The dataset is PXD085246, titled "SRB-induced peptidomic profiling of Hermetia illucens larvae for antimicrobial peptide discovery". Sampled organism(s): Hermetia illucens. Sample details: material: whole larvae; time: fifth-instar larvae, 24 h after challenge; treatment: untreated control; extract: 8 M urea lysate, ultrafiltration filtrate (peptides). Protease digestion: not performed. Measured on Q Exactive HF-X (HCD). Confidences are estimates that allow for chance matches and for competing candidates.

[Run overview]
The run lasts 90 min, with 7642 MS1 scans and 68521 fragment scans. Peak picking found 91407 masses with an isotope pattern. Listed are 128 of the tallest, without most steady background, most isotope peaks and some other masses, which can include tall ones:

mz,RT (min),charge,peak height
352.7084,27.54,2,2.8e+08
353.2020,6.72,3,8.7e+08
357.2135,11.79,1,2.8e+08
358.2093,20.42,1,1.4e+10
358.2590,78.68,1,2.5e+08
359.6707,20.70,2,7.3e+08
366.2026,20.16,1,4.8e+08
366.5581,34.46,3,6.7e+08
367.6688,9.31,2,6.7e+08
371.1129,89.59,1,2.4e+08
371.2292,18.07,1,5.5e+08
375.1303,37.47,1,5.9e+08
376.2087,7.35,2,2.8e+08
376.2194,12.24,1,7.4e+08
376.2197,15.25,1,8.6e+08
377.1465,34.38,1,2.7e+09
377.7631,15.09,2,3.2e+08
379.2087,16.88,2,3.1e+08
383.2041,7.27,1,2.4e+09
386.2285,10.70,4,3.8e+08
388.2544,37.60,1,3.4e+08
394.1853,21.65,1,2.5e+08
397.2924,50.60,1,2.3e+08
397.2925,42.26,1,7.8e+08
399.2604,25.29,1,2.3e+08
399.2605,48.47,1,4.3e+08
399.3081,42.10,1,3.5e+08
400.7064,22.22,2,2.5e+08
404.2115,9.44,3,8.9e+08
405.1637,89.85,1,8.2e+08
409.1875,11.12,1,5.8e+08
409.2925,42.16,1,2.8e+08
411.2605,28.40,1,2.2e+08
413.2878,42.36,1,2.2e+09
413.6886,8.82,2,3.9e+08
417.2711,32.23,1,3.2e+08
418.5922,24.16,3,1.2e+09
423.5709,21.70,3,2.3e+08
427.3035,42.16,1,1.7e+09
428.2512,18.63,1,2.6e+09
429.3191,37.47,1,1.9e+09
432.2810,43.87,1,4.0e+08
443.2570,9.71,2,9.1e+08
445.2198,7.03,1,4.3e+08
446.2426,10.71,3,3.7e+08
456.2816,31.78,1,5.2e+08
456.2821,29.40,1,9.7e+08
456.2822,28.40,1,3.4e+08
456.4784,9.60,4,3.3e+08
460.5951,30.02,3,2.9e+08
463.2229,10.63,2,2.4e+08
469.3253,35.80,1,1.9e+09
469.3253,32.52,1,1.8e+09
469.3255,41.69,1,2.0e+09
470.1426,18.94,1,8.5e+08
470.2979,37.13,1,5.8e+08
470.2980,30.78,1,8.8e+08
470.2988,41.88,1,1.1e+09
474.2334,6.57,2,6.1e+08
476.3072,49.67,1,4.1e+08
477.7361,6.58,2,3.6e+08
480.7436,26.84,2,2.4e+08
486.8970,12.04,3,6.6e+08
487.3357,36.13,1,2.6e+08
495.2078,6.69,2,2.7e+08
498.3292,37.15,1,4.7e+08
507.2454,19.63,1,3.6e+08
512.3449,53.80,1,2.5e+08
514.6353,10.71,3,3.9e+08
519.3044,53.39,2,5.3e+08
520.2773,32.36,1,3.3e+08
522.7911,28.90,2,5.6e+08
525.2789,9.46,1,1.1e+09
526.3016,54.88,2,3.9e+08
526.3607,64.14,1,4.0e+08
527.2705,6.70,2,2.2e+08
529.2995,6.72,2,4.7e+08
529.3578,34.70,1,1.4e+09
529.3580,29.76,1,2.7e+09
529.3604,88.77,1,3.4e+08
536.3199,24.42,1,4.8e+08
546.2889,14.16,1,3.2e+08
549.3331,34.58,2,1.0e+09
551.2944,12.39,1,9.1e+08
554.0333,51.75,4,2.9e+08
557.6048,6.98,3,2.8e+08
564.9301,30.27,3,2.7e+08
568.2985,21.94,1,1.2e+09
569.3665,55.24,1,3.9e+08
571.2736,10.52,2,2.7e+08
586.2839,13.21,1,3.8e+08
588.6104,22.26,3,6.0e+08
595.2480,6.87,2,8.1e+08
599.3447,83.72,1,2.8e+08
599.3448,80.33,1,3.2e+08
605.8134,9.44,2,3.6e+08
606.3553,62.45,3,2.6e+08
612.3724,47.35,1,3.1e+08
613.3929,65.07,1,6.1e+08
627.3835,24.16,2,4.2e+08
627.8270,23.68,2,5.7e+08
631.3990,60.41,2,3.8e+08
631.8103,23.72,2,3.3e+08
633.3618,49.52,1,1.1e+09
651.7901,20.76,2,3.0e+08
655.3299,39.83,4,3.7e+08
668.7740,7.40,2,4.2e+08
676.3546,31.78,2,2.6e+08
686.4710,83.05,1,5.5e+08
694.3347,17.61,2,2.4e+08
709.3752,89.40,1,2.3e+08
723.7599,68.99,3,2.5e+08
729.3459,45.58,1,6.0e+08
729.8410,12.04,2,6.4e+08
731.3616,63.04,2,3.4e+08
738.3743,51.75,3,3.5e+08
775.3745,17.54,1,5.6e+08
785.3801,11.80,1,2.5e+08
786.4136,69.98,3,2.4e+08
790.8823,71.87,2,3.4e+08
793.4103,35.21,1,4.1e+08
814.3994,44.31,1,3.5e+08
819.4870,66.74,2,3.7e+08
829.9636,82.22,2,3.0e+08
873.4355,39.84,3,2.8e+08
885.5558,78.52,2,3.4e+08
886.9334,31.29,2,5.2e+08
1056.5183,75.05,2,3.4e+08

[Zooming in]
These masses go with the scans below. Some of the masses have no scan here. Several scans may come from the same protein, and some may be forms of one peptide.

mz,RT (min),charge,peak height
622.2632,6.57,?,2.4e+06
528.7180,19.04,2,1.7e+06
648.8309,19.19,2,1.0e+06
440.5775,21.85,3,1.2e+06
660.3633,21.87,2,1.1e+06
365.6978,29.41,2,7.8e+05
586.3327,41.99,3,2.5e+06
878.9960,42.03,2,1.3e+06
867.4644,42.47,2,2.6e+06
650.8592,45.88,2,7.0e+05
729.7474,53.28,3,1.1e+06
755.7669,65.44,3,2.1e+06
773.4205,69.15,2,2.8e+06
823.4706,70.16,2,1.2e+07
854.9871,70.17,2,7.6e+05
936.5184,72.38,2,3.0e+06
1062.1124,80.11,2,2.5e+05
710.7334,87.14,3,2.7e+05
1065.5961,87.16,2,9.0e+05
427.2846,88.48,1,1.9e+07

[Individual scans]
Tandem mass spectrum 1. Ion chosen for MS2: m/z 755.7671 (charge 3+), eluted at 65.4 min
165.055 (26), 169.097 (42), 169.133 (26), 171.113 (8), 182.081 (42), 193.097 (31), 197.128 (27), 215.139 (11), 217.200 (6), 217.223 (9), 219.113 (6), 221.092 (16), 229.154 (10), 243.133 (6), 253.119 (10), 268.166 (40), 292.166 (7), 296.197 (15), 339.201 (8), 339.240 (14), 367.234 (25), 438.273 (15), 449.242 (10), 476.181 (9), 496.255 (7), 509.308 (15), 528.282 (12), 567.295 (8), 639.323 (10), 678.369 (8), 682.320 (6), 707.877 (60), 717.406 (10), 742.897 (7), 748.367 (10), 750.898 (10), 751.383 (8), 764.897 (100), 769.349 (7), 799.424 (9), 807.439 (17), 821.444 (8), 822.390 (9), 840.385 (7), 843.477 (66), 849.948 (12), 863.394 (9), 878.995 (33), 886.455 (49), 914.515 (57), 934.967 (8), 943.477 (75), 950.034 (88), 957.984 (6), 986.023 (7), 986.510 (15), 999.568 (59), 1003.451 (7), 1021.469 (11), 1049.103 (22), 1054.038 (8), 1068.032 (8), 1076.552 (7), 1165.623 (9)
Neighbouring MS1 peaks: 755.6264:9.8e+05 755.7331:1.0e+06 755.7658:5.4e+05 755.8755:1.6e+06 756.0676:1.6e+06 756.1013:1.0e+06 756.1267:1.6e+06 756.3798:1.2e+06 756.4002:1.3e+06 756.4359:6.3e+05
Best candidate: APVVAAAPAVVAARSSQIVARNF [strong]
Fragment annotation: {"b2": 169.097, "b3": 268.166, "PVV internal": 296.197, "APAV internal": 339.201, "a4": 339.240, "b4": 367.234, "b5": 438.273, "b6": 509.308, "y16^2+": 843.477, "y17^2+": 878.995, "y18^2+": 914.515, "y19^2+": 950.034, "y20^2+": 999.568, "y21^2+": 1049.103}

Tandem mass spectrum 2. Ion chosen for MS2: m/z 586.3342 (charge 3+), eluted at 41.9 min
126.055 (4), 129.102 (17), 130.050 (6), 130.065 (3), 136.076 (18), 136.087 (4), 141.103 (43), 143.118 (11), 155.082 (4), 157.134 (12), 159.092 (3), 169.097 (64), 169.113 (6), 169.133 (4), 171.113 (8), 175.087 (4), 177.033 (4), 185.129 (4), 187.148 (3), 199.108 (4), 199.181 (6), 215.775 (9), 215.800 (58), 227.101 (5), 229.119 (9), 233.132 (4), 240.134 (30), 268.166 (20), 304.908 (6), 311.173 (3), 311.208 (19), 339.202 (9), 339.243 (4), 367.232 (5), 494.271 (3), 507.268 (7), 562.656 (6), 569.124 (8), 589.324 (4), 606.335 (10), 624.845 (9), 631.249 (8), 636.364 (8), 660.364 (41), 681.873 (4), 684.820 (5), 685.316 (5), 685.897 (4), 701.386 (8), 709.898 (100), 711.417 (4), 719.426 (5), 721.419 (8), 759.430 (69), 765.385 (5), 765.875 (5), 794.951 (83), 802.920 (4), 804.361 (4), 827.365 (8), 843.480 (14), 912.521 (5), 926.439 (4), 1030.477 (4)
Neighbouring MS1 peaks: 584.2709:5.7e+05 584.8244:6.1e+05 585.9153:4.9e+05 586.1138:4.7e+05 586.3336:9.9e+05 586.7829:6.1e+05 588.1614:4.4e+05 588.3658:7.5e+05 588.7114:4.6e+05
Compared with scan 1, this peptide measures about 508.30 Da lighter. Recurring here: scan 1's b2 and y16^2+. Moved by the same mass, divided by the ion's charge: scan 1's y17^2+ to 624.845 (y11^2+ here), y18^2+ to 660.364 (y12^2+ here), y21^2+ to 794.951 (y15^2+ here).
Best candidate: APAVVAARSSQIVARNF [very strong]
Fragment annotation: {"a2": 141.103, "AV-CO internal": 143.118, "b2": 169.097, "AV internal": 171.113, "b3": 240.134, "PAV internal": 268.166, "a4": 311.208, "b4": 339.202, "PAVV internal": 367.232, "y4": 507.268, "y16^3+": 562.656, "y10^2+": 589.324, "y5": 606.335, "y11^2+": 624.845, "y12^2+": 660.364, "y13-NH3^2+": 701.386, "y13^2+": 709.898, "y6": 719.426, "y14^2+": 759.430, "y15^2+": 794.951, "y16^2+": 843.480}

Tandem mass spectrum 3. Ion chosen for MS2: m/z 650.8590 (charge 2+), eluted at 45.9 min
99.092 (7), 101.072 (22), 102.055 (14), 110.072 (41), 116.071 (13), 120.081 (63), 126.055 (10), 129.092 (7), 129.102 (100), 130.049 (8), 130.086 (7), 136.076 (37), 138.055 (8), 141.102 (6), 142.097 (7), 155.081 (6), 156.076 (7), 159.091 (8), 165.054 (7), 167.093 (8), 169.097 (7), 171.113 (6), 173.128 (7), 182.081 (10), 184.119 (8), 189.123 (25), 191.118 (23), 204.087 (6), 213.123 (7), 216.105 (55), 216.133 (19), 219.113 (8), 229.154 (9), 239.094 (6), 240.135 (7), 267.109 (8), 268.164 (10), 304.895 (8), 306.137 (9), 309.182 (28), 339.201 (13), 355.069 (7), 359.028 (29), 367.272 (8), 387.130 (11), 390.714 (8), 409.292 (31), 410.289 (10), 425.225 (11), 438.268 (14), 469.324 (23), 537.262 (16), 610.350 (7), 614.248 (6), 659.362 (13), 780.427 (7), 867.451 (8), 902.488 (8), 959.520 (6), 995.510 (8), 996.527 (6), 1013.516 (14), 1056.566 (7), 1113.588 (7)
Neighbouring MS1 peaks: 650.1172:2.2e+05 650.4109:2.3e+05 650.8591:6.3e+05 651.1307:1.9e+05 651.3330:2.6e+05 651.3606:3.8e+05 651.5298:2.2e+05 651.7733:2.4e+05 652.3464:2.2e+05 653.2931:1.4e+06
Best candidate: APAVVTATSSQVVA [strong]
Fragment annotation: {"Imm-Q": 101.072, "a2": 141.102, "b2": 169.097, "y2-H2O": 171.113, "y2": 189.123, "b3": 240.135, "b4": 339.201, "b5": 438.268, "b7": 610.350, "b9-H2O": 780.427, "b10-H2O": 867.451, "b11-H2O": 995.510, "b11": 1013.516}

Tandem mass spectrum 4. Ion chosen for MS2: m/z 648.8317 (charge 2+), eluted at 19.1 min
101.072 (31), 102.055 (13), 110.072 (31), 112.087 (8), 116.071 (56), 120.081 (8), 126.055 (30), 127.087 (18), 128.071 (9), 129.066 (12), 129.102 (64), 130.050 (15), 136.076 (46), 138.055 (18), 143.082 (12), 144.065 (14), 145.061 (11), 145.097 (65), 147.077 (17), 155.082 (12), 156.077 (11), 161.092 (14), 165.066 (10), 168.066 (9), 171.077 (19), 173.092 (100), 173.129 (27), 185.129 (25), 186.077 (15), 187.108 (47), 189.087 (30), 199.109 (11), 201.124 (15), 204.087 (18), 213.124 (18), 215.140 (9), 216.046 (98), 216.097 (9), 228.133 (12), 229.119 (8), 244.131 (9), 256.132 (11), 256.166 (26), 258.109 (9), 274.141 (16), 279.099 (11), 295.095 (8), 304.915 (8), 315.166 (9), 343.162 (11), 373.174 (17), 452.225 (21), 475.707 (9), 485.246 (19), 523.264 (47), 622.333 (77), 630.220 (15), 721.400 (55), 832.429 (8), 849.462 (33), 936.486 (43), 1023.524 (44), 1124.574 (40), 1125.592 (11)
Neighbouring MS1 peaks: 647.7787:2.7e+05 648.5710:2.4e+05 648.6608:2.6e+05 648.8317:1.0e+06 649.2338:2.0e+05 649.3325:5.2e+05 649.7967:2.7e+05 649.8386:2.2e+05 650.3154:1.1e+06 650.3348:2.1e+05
Best candidate: TATSSQVVARNY [very strong]
Fragment annotation: {"Imm-Q": 101.072, "Imm-R-NH3": 112.087, "Imm-Y": 136.076, "a2": 145.097, "b2-H2O": 155.082, "TS-CO internal": 161.092, "TS-H2O internal": 171.077, "b2": 173.092, "TS internal": 189.087, "SQ internal": 216.097, "QV internal": 228.133, "b3-H2O": 256.132, "b3": 274.141, "y2-NH3": 279.099, "SQV internal": 315.166, "b4-H2O": 343.162, "y3": 452.225, "y4": 523.264, "y5": 622.333, "y6": 721.400, "y7-NH3": 832.429, "y7": 849.462, "y8": 936.486, "y9": 1023.524, "y10": 1124.574}

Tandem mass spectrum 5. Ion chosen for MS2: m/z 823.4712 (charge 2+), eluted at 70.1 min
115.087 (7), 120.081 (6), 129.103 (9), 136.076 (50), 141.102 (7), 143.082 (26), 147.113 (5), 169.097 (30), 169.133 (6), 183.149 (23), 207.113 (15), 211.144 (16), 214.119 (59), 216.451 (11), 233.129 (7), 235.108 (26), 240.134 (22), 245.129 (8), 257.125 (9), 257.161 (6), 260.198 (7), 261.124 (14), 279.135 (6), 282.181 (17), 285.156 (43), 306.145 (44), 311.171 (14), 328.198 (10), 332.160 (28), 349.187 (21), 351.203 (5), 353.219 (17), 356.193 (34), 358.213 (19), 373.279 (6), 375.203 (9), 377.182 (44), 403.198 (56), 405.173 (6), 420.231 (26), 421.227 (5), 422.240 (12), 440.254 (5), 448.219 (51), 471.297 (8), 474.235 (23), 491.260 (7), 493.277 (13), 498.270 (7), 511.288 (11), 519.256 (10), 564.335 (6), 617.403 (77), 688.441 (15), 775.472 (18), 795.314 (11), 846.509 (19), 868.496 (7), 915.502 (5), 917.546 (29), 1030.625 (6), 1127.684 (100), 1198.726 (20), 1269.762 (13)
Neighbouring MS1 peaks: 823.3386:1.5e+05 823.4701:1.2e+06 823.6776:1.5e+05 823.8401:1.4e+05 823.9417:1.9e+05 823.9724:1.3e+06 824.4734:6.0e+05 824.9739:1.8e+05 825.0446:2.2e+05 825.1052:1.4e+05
Best candidate: none found

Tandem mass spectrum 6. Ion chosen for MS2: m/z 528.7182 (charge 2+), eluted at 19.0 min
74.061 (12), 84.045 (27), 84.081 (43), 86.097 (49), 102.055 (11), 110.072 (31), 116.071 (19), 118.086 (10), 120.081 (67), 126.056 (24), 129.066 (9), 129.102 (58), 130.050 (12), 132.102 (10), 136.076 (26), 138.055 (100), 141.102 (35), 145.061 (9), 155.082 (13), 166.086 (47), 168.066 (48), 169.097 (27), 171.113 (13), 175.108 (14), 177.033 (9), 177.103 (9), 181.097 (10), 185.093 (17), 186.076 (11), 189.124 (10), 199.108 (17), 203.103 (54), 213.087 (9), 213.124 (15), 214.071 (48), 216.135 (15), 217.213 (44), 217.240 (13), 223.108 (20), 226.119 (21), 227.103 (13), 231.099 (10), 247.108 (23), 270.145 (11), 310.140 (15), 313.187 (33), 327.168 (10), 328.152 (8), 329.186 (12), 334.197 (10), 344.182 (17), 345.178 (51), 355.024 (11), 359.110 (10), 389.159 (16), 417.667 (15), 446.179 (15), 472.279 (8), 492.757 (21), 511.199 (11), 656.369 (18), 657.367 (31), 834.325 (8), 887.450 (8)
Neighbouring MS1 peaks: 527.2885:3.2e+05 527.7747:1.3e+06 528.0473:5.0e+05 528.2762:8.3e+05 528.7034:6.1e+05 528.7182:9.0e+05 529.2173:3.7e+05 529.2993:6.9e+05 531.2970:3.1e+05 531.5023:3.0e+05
Best candidate: no reliable match

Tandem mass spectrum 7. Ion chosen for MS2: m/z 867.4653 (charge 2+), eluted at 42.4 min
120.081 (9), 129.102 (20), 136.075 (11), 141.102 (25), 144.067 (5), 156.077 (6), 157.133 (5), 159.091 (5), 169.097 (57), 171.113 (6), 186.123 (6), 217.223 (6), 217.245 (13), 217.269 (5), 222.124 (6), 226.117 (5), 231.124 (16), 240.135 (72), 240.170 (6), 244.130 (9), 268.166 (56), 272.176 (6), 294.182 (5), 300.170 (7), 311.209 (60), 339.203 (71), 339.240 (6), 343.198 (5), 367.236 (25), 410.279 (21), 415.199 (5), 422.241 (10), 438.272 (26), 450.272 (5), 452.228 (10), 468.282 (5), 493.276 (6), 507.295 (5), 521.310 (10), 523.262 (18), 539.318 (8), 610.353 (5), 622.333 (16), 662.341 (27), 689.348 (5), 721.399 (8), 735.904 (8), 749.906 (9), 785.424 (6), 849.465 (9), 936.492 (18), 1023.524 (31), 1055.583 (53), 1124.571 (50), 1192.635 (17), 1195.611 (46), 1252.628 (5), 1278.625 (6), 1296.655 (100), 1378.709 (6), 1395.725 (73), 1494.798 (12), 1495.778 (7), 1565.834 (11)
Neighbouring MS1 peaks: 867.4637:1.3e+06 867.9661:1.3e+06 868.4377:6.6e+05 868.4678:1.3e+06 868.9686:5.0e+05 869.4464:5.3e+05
Relative to scan 3, the neutral mass is about 433.21 Da heavier. Recurring here: scan 3's b2, b3, b4, b5 and b7. Moved by the same mass: scan 3's y2 to 622.333 (y5 here).
Best candidate: APAVVTATSSQVVARNY [very strong]
Fragment annotation: {"Imm-Y": 136.075, "a2": 141.102, "b2": 169.097, "AV internal": 171.113, "b3-H2O": 222.124, "b3": 240.135, "PAV internal": 268.166, "a4": 311.209, "b4": 339.203, "PAVV internal": 367.236, "a5": 410.279, "b5": 438.272, "y3": 452.228, "PAVVT internal": 468.282, "b6-H2O": 521.310, "y4": 523.262, "b6": 539.318, "b7": 610.353, "y5": 622.333, "y6": 721.399, "y7": 849.465, "y8": 936.492, "y9": 1023.524, "y10": 1124.571, "y11": 1195.611, "y12": 1296.655, "y13-NH3": 1378.709, "y13": 1395.725, "y14": 1494.798, "y15": 1565.834}

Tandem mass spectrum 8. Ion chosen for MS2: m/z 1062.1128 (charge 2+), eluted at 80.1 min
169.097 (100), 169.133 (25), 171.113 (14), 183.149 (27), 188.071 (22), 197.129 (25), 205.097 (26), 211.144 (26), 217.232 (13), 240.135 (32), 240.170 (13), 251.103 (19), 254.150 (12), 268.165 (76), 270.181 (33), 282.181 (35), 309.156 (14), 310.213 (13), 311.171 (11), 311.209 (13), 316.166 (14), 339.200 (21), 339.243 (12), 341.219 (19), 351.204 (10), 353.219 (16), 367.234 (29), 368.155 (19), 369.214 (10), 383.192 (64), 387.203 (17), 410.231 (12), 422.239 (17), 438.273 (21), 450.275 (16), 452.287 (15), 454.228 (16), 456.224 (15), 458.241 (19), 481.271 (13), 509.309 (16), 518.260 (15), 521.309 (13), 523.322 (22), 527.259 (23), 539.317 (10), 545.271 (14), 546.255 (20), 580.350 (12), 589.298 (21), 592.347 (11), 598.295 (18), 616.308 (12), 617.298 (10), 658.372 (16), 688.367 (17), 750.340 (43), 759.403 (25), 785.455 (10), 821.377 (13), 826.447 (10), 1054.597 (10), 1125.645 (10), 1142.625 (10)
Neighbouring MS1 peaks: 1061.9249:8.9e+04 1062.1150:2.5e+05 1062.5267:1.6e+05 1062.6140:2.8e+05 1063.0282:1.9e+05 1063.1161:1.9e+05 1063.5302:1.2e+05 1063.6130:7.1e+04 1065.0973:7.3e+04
Best candidate: unidentified

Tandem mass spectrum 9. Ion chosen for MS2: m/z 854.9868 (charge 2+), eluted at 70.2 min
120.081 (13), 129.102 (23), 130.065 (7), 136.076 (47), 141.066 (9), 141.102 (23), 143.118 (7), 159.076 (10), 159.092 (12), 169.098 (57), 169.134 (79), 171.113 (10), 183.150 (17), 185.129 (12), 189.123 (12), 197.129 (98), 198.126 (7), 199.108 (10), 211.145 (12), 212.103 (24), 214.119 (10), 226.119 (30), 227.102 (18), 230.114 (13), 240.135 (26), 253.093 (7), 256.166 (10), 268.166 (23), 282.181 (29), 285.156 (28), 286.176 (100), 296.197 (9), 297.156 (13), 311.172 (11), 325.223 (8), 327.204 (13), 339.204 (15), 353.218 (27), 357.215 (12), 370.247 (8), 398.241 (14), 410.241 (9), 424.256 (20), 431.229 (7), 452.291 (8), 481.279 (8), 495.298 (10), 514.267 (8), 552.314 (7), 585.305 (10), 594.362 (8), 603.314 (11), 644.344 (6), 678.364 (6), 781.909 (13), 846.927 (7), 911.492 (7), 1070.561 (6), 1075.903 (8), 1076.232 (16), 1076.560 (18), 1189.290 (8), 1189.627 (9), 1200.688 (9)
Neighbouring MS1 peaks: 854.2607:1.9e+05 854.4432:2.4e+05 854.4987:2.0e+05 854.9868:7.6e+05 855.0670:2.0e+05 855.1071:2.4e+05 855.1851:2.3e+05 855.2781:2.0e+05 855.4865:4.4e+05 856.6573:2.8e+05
Best candidate: IAAAAPVAYTAPAIAAPVA [very strong]
Fragment annotation: {"Imm-Y": 136.076, "y2-H2O": 171.113, "b2": 185.129, "y2": 189.123, "AAA internal": 214.119, "AAP internal": 240.135, "b3": 256.166, "y3-H2O": 268.166, "PAI internal": 282.181, "AAAA internal": 285.156, "y3": 286.176, "AAAP internal": 311.172, "b4": 327.204, "y4-H2O": 339.204, "APAI internal": 353.218, "y4": 357.215, "a5": 370.247, "b5": 398.241, "PAIAA internal": 424.256, "PVAY internal": 431.229, "b6": 495.298, "b7": 594.362, "PVAYTA internal": 603.314, "b10-H2O": 911.492}

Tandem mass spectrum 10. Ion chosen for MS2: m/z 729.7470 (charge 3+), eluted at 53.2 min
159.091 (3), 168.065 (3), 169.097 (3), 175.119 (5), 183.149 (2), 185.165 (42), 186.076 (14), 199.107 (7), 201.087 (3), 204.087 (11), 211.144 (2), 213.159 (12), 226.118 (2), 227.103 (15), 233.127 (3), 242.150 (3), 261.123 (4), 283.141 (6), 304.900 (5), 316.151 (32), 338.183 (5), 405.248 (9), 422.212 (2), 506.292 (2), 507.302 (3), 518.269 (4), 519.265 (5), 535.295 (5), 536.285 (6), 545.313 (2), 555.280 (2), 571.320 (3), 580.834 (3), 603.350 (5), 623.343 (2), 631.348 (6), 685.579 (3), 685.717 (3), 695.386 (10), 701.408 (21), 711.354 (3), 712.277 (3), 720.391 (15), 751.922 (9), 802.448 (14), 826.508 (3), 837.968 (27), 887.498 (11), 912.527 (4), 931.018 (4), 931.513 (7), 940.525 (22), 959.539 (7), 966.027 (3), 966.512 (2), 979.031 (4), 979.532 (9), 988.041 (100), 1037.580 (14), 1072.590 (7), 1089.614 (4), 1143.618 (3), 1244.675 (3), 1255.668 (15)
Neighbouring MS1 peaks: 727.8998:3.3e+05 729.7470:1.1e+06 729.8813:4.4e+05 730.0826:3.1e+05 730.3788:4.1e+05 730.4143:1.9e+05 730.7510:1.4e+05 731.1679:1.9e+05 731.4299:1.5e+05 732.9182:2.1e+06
Best candidate: IVGGSVATLQTAPYQASIRVR [very strong]
Fragment annotation: {"AP internal": 169.097, "y1": 175.119, "a2": 185.165, "b2": 213.159, "PY-CO internal": 233.127, "LQ internal": 242.150, "PY internal": 261.123, "y9^2+": 545.313, "y10^2+": 580.834, "y11^2+": 631.348, "y12^2+": 695.386, "y13^2+": 751.922, "y14^2+": 802.448, "y15^2+": 837.968, "y16^2+": 887.498, "y17^2+": 931.018, "y17^2+ 13C": 931.513, "y18^2+": 959.539, "y19-H2O^2+": 979.031, "y19-NH3^2+": 979.532, "y19^2+": 988.041, "y20^2+": 1037.580, "y9-NH3": 1072.590, "y9": 1089.614, "y10-NH3": 1143.618, "y11-NH3": 1244.675}

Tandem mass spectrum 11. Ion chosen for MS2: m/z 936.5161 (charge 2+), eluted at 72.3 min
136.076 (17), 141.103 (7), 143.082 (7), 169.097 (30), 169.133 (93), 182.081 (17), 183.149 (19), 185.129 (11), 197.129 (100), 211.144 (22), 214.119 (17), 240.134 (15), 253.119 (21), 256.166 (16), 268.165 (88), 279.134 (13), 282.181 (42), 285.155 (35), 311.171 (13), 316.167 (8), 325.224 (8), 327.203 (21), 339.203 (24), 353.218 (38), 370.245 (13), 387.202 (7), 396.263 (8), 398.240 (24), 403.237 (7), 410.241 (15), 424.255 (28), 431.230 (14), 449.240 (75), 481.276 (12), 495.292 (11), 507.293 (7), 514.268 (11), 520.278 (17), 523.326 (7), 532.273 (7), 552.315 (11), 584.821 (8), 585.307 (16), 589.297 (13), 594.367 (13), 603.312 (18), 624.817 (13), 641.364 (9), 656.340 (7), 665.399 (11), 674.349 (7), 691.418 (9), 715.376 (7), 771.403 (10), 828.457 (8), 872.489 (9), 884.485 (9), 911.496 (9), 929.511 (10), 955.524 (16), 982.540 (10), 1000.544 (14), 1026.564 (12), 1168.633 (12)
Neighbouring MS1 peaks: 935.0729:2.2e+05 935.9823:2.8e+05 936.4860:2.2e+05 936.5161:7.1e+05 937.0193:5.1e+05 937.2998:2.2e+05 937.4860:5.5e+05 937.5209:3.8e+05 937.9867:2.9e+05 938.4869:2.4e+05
Against scan 9, the neutral mass is about 163.06 Da heavier. Recurring here: that scan's b2, b3, b4, b5, b6 and b7. Shifted by that mass: scan 9's y3 to 449.240 (y4 here), y4 to 520.278 (y5 here).
Best candidate: IAAAAPVAYTAPAIAAPVAY [very strong]
Fragment annotation: {"Imm-Y": 136.076, "y1": 182.081, "b2": 185.129, "AAA internal": 214.119, "AAP internal": 240.134, "y2": 253.119, "b3": 256.166, "APV internal": 268.165, "PAI internal": 282.181, "AAAA internal": 285.155, "AAAP internal": 311.171, "b4": 327.203, "AAPV internal": 339.203, "APAI internal": 353.218, "a5": 370.245, "b5": 398.240, "PAIAA internal": 424.255, "y4-H2O": 431.230, "y4": 449.240, "b6": 495.292, "y5": 520.278, "b7": 594.367, "PVAYTA internal": 603.312, "b8": 665.399, "b9": 828.457, "y9": 872.489, "b10-H2O": 911.496, "b10": 929.511, "b11-H2O": 982.540, "b11": 1000.544, "y11-H2O": 1026.564, "b13": 1168.633}

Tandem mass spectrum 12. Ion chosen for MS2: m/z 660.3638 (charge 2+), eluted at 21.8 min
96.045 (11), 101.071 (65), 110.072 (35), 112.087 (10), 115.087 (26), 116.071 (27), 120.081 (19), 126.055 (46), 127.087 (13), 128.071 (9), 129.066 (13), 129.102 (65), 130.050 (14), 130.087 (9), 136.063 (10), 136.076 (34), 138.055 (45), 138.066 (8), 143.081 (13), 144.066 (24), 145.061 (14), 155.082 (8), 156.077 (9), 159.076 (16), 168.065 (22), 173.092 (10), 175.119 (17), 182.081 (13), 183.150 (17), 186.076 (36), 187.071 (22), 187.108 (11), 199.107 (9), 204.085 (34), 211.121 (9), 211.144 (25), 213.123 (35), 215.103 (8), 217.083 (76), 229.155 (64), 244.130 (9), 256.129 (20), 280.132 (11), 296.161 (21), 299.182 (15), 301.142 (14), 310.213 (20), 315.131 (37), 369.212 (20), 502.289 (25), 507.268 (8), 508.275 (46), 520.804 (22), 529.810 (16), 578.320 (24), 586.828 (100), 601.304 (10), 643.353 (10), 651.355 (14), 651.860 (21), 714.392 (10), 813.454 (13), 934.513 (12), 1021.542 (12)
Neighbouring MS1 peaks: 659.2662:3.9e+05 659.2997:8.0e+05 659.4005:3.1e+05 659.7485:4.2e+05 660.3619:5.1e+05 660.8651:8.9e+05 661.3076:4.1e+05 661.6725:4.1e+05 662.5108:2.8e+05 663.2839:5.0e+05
Best candidate: AARSSQIVARNF [strong]
Fragment annotation: {"Imm-Q": 101.071, "Imm-R-NH3": 112.087, "a2": 115.087, "Imm-F": 120.081, "b2": 143.081, "y2": 280.132, "b3": 299.182, "y4": 507.268, "b10^2+": 520.804, "b6": 601.304, "parent-H2O^2+": 651.355, "parent-NH3^2+": 651.860, "b7": 714.392, "b8": 813.454, "y8": 934.513, "y9": 1021.542}

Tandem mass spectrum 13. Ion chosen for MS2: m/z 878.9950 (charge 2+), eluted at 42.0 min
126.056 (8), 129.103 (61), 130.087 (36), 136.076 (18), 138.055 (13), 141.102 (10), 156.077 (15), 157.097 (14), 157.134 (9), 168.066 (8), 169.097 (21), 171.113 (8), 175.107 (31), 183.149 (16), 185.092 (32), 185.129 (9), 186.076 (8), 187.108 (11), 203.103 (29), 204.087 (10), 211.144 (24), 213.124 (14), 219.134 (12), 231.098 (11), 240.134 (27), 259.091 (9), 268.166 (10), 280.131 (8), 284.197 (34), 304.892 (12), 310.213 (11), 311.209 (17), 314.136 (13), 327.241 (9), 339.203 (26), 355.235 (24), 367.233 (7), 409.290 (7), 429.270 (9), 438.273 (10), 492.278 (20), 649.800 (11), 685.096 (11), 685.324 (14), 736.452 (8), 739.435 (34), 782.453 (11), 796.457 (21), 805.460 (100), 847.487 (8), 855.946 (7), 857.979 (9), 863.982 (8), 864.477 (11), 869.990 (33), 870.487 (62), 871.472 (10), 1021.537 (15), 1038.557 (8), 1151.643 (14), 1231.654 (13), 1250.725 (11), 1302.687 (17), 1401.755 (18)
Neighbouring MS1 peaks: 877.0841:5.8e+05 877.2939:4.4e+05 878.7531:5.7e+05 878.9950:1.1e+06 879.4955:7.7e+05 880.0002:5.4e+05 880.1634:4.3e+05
Same neutral mass as scan 2, at another charge and at about the same time. Recurring here: that scan's b2, b3 and b4.
Best candidate: APAVVAARSSQIVARNF [very strong]
Fragment annotation: {"a2": 141.102, "b2": 169.097, "AV internal": 171.113, "b3": 240.134, "PAV internal": 268.166, "y2": 280.131, "IVA internal": 284.197, "a4": 311.209, "b4": 339.203, "PAVV internal": 367.233, "b5": 438.273, "b8": 736.452, "b15^2+": 739.435, "b16^2+": 796.457, "b9-H2O": 805.460, "y7": 847.487, "parent-H2O^2+": 869.990, "parent-NH3^2+": 870.487, "y9": 1021.537, "b12": 1151.643, "y11-NH3": 1231.654, "b13": 1250.725, "y12-NH3": 1302.687, "y13-NH3": 1401.755}

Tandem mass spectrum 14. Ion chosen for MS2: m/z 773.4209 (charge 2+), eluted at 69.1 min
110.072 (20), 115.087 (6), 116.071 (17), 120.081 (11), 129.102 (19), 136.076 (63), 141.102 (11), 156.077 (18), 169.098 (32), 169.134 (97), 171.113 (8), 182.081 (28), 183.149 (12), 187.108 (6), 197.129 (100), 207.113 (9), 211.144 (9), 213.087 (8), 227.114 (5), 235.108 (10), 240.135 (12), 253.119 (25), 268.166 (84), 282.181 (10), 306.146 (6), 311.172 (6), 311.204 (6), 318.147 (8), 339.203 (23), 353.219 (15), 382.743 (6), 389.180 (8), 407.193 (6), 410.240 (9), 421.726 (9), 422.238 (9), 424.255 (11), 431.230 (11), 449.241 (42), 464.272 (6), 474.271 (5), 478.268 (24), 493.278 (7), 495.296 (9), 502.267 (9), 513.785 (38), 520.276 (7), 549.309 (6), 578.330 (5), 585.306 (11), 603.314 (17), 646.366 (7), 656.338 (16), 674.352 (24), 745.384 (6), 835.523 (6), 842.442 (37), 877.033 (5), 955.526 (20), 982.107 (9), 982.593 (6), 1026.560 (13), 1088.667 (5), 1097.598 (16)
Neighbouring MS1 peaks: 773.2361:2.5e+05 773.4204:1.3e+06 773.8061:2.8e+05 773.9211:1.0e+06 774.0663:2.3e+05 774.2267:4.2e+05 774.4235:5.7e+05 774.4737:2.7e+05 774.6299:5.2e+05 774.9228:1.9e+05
Against scan 11, this peptide measures about 326.19 Da lighter. The peaks in common include scan 11's y1, y2, y4 and y5. Moved by the same mass: scan 11's b6 to 169.098 (b2 here), b8 to 339.203 (b4 here), b9 to 502.267 (b5 here), b10 to 603.314 (b6 here), b11 to 674.352 (b7 here).
Best candidate: APVAYTAPAIAAPVAY [very strong]
Fragment annotation: {"Imm-Y": 136.076, "a2": 141.102, "b2": 169.098, "PV-CO internal": 169.134, "VA internal": 171.113, "y1": 182.081, "PV internal": 197.129, "y2-H2O": 235.108, "APA internal": 240.135, "y2": 253.119, "b3": 268.166, "PAI internal": 282.181, "b4": 339.203, "APAI internal": 353.219, "AYTA internal": 407.193, "PAIAA internal": 424.255, "y4-H2O": 431.230, "y4": 449.241, "a5": 474.271, "b5": 502.267, "y5": 520.276, "b6-H2O": 585.306, "b6": 603.314, "b7-H2O": 656.338, "b7": 674.352, "b9": 842.442, "b10": 955.526, "b11": 1026.560, "b12": 1097.598}

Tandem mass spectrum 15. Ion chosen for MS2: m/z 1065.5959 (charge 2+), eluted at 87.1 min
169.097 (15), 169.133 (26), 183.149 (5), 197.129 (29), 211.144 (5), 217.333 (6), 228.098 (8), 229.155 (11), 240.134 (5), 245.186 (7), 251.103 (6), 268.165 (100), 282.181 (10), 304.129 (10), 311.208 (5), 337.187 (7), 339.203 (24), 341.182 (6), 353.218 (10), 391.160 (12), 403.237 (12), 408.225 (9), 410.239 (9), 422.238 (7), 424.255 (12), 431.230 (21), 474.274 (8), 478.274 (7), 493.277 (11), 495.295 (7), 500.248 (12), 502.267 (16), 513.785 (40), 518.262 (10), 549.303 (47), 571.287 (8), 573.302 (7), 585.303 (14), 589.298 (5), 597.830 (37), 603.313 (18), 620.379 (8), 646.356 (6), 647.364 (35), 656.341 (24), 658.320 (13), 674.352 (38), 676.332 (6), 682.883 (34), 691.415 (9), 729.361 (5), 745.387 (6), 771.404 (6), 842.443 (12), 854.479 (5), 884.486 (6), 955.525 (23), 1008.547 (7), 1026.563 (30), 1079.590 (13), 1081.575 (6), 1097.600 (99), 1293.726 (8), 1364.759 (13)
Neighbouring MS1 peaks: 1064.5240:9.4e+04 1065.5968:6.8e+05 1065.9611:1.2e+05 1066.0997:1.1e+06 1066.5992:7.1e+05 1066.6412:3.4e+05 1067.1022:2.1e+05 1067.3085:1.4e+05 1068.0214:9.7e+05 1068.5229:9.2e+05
Against scan 14, this peptide measures about 584.35 Da heavier. The peaks in common include scan 14's b4, b5, b6, b7, b9, b10, b11 and b12.
Best candidate: APVAYTAPAIAAPVAYSASLLL [strong]
Fragment annotation: {"b2": 169.097, "PV-CO internal": 169.133, "PV internal": 197.129, "APA internal": 240.134, "y2": 245.186, "YS internal": 251.103, "b3": 268.165, "PAI internal": 282.181, "a4": 311.208, "b4": 339.203, "TAPA internal": 341.182, "APAI internal": 353.218, "PAIAA internal": 424.255, "PVAY internal": 431.230, "a5": 474.274, "b5": 502.267, "PVAYS internal": 518.262, "b6-H2O": 585.303, "PVAYSA internal": 589.298, "b6": 603.313, "a7": 646.356, "b7-H2O": 656.341, "b7": 674.352, "b8": 771.404, "b9": 842.443, "b10": 955.525, "b11-H2O": 1008.547, "b11": 1026.563, "b12-H2O": 1079.590, "b12": 1097.600, "b14": 1293.726, "b15": 1364.759}

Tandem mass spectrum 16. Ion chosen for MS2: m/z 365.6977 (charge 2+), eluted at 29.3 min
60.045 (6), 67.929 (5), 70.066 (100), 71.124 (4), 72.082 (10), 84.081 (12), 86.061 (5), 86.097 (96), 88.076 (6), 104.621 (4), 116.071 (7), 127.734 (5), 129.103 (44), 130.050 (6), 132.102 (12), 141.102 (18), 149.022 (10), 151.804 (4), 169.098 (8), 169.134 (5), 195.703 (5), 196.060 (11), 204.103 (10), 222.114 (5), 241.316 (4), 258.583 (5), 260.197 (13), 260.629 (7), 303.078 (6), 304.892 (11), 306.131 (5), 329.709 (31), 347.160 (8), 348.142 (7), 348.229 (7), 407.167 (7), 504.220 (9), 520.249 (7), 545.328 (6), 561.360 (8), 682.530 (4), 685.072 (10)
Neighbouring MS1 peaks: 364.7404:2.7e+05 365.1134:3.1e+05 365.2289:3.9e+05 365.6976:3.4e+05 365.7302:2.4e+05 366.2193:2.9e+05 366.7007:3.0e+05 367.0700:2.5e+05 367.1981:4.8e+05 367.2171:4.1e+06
Best candidate: no peptide assigned

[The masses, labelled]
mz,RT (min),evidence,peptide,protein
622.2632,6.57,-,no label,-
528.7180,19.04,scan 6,no label,-
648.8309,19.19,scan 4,TATSSQVVARNY,Uncharacterized protein (A0A7R8UKV4)
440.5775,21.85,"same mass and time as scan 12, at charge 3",AARSSQIVARNF,Uncharacterized protein (A0A7R8UKV4)
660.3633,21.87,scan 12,AARSSQIVARNF,Uncharacterized protein (A0A7R8UKV4)
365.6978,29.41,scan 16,no label,-
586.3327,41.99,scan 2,APAVVAARSSQIVARNF,Uncharacterized protein (A0A7R8UKV4)
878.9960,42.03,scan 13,APAVVAARSSQIVARNF,Uncharacterized protein (A0A7R8UKV4)
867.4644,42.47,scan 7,APAVVTATSSQVVARNY,Uncharacterized protein (A0A7R8UKV4)
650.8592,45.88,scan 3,APAVVTATSSQVVA,Uncharacterized protein (A0A7R8UKV4)
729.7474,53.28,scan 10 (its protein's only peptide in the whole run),IVGGSVATLQTAPYQASIRVR,Peptidase S1 domain-containing protein (A0A7R8V2V7) (rests on one peptide)
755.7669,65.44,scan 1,APVVAAAPAVVAARSSQIVARNF,Uncharacterized protein (A0A7R8UKV4)
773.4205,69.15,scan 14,APVAYTAPAIAAPVAY,Uncharacterized protein (A0A7R8UKV4)
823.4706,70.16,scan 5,no label,-
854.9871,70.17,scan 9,IAAAAPVAYTAPAIAAPVA,Uncharacterized protein (A0A7R8UKV4)
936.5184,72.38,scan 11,IAAAAPVAYTAPAIAAPVAY,Uncharacterized protein (A0A7R8UKV4)
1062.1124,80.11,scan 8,no label,-
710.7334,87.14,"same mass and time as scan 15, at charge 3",APVAYTAPAIAAPVAYSASLLL,Uncharacterized protein (A0A7R8UKV4)
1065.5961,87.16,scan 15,APVAYTAPAIAAPVAYSASLLL,Uncharacterized protein (A0A7R8UKV4)
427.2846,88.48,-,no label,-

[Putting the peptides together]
- Scans 1, 2, 3, 4, 7, 9, 11, 12, 13, 14 and 15: 10 peptides of Uncharacterized protein (HERILL_LOCUS5713, A0A7R8UKV4). These scans cover residues 35-51, 97-119 and 128-153 of its 153 residues.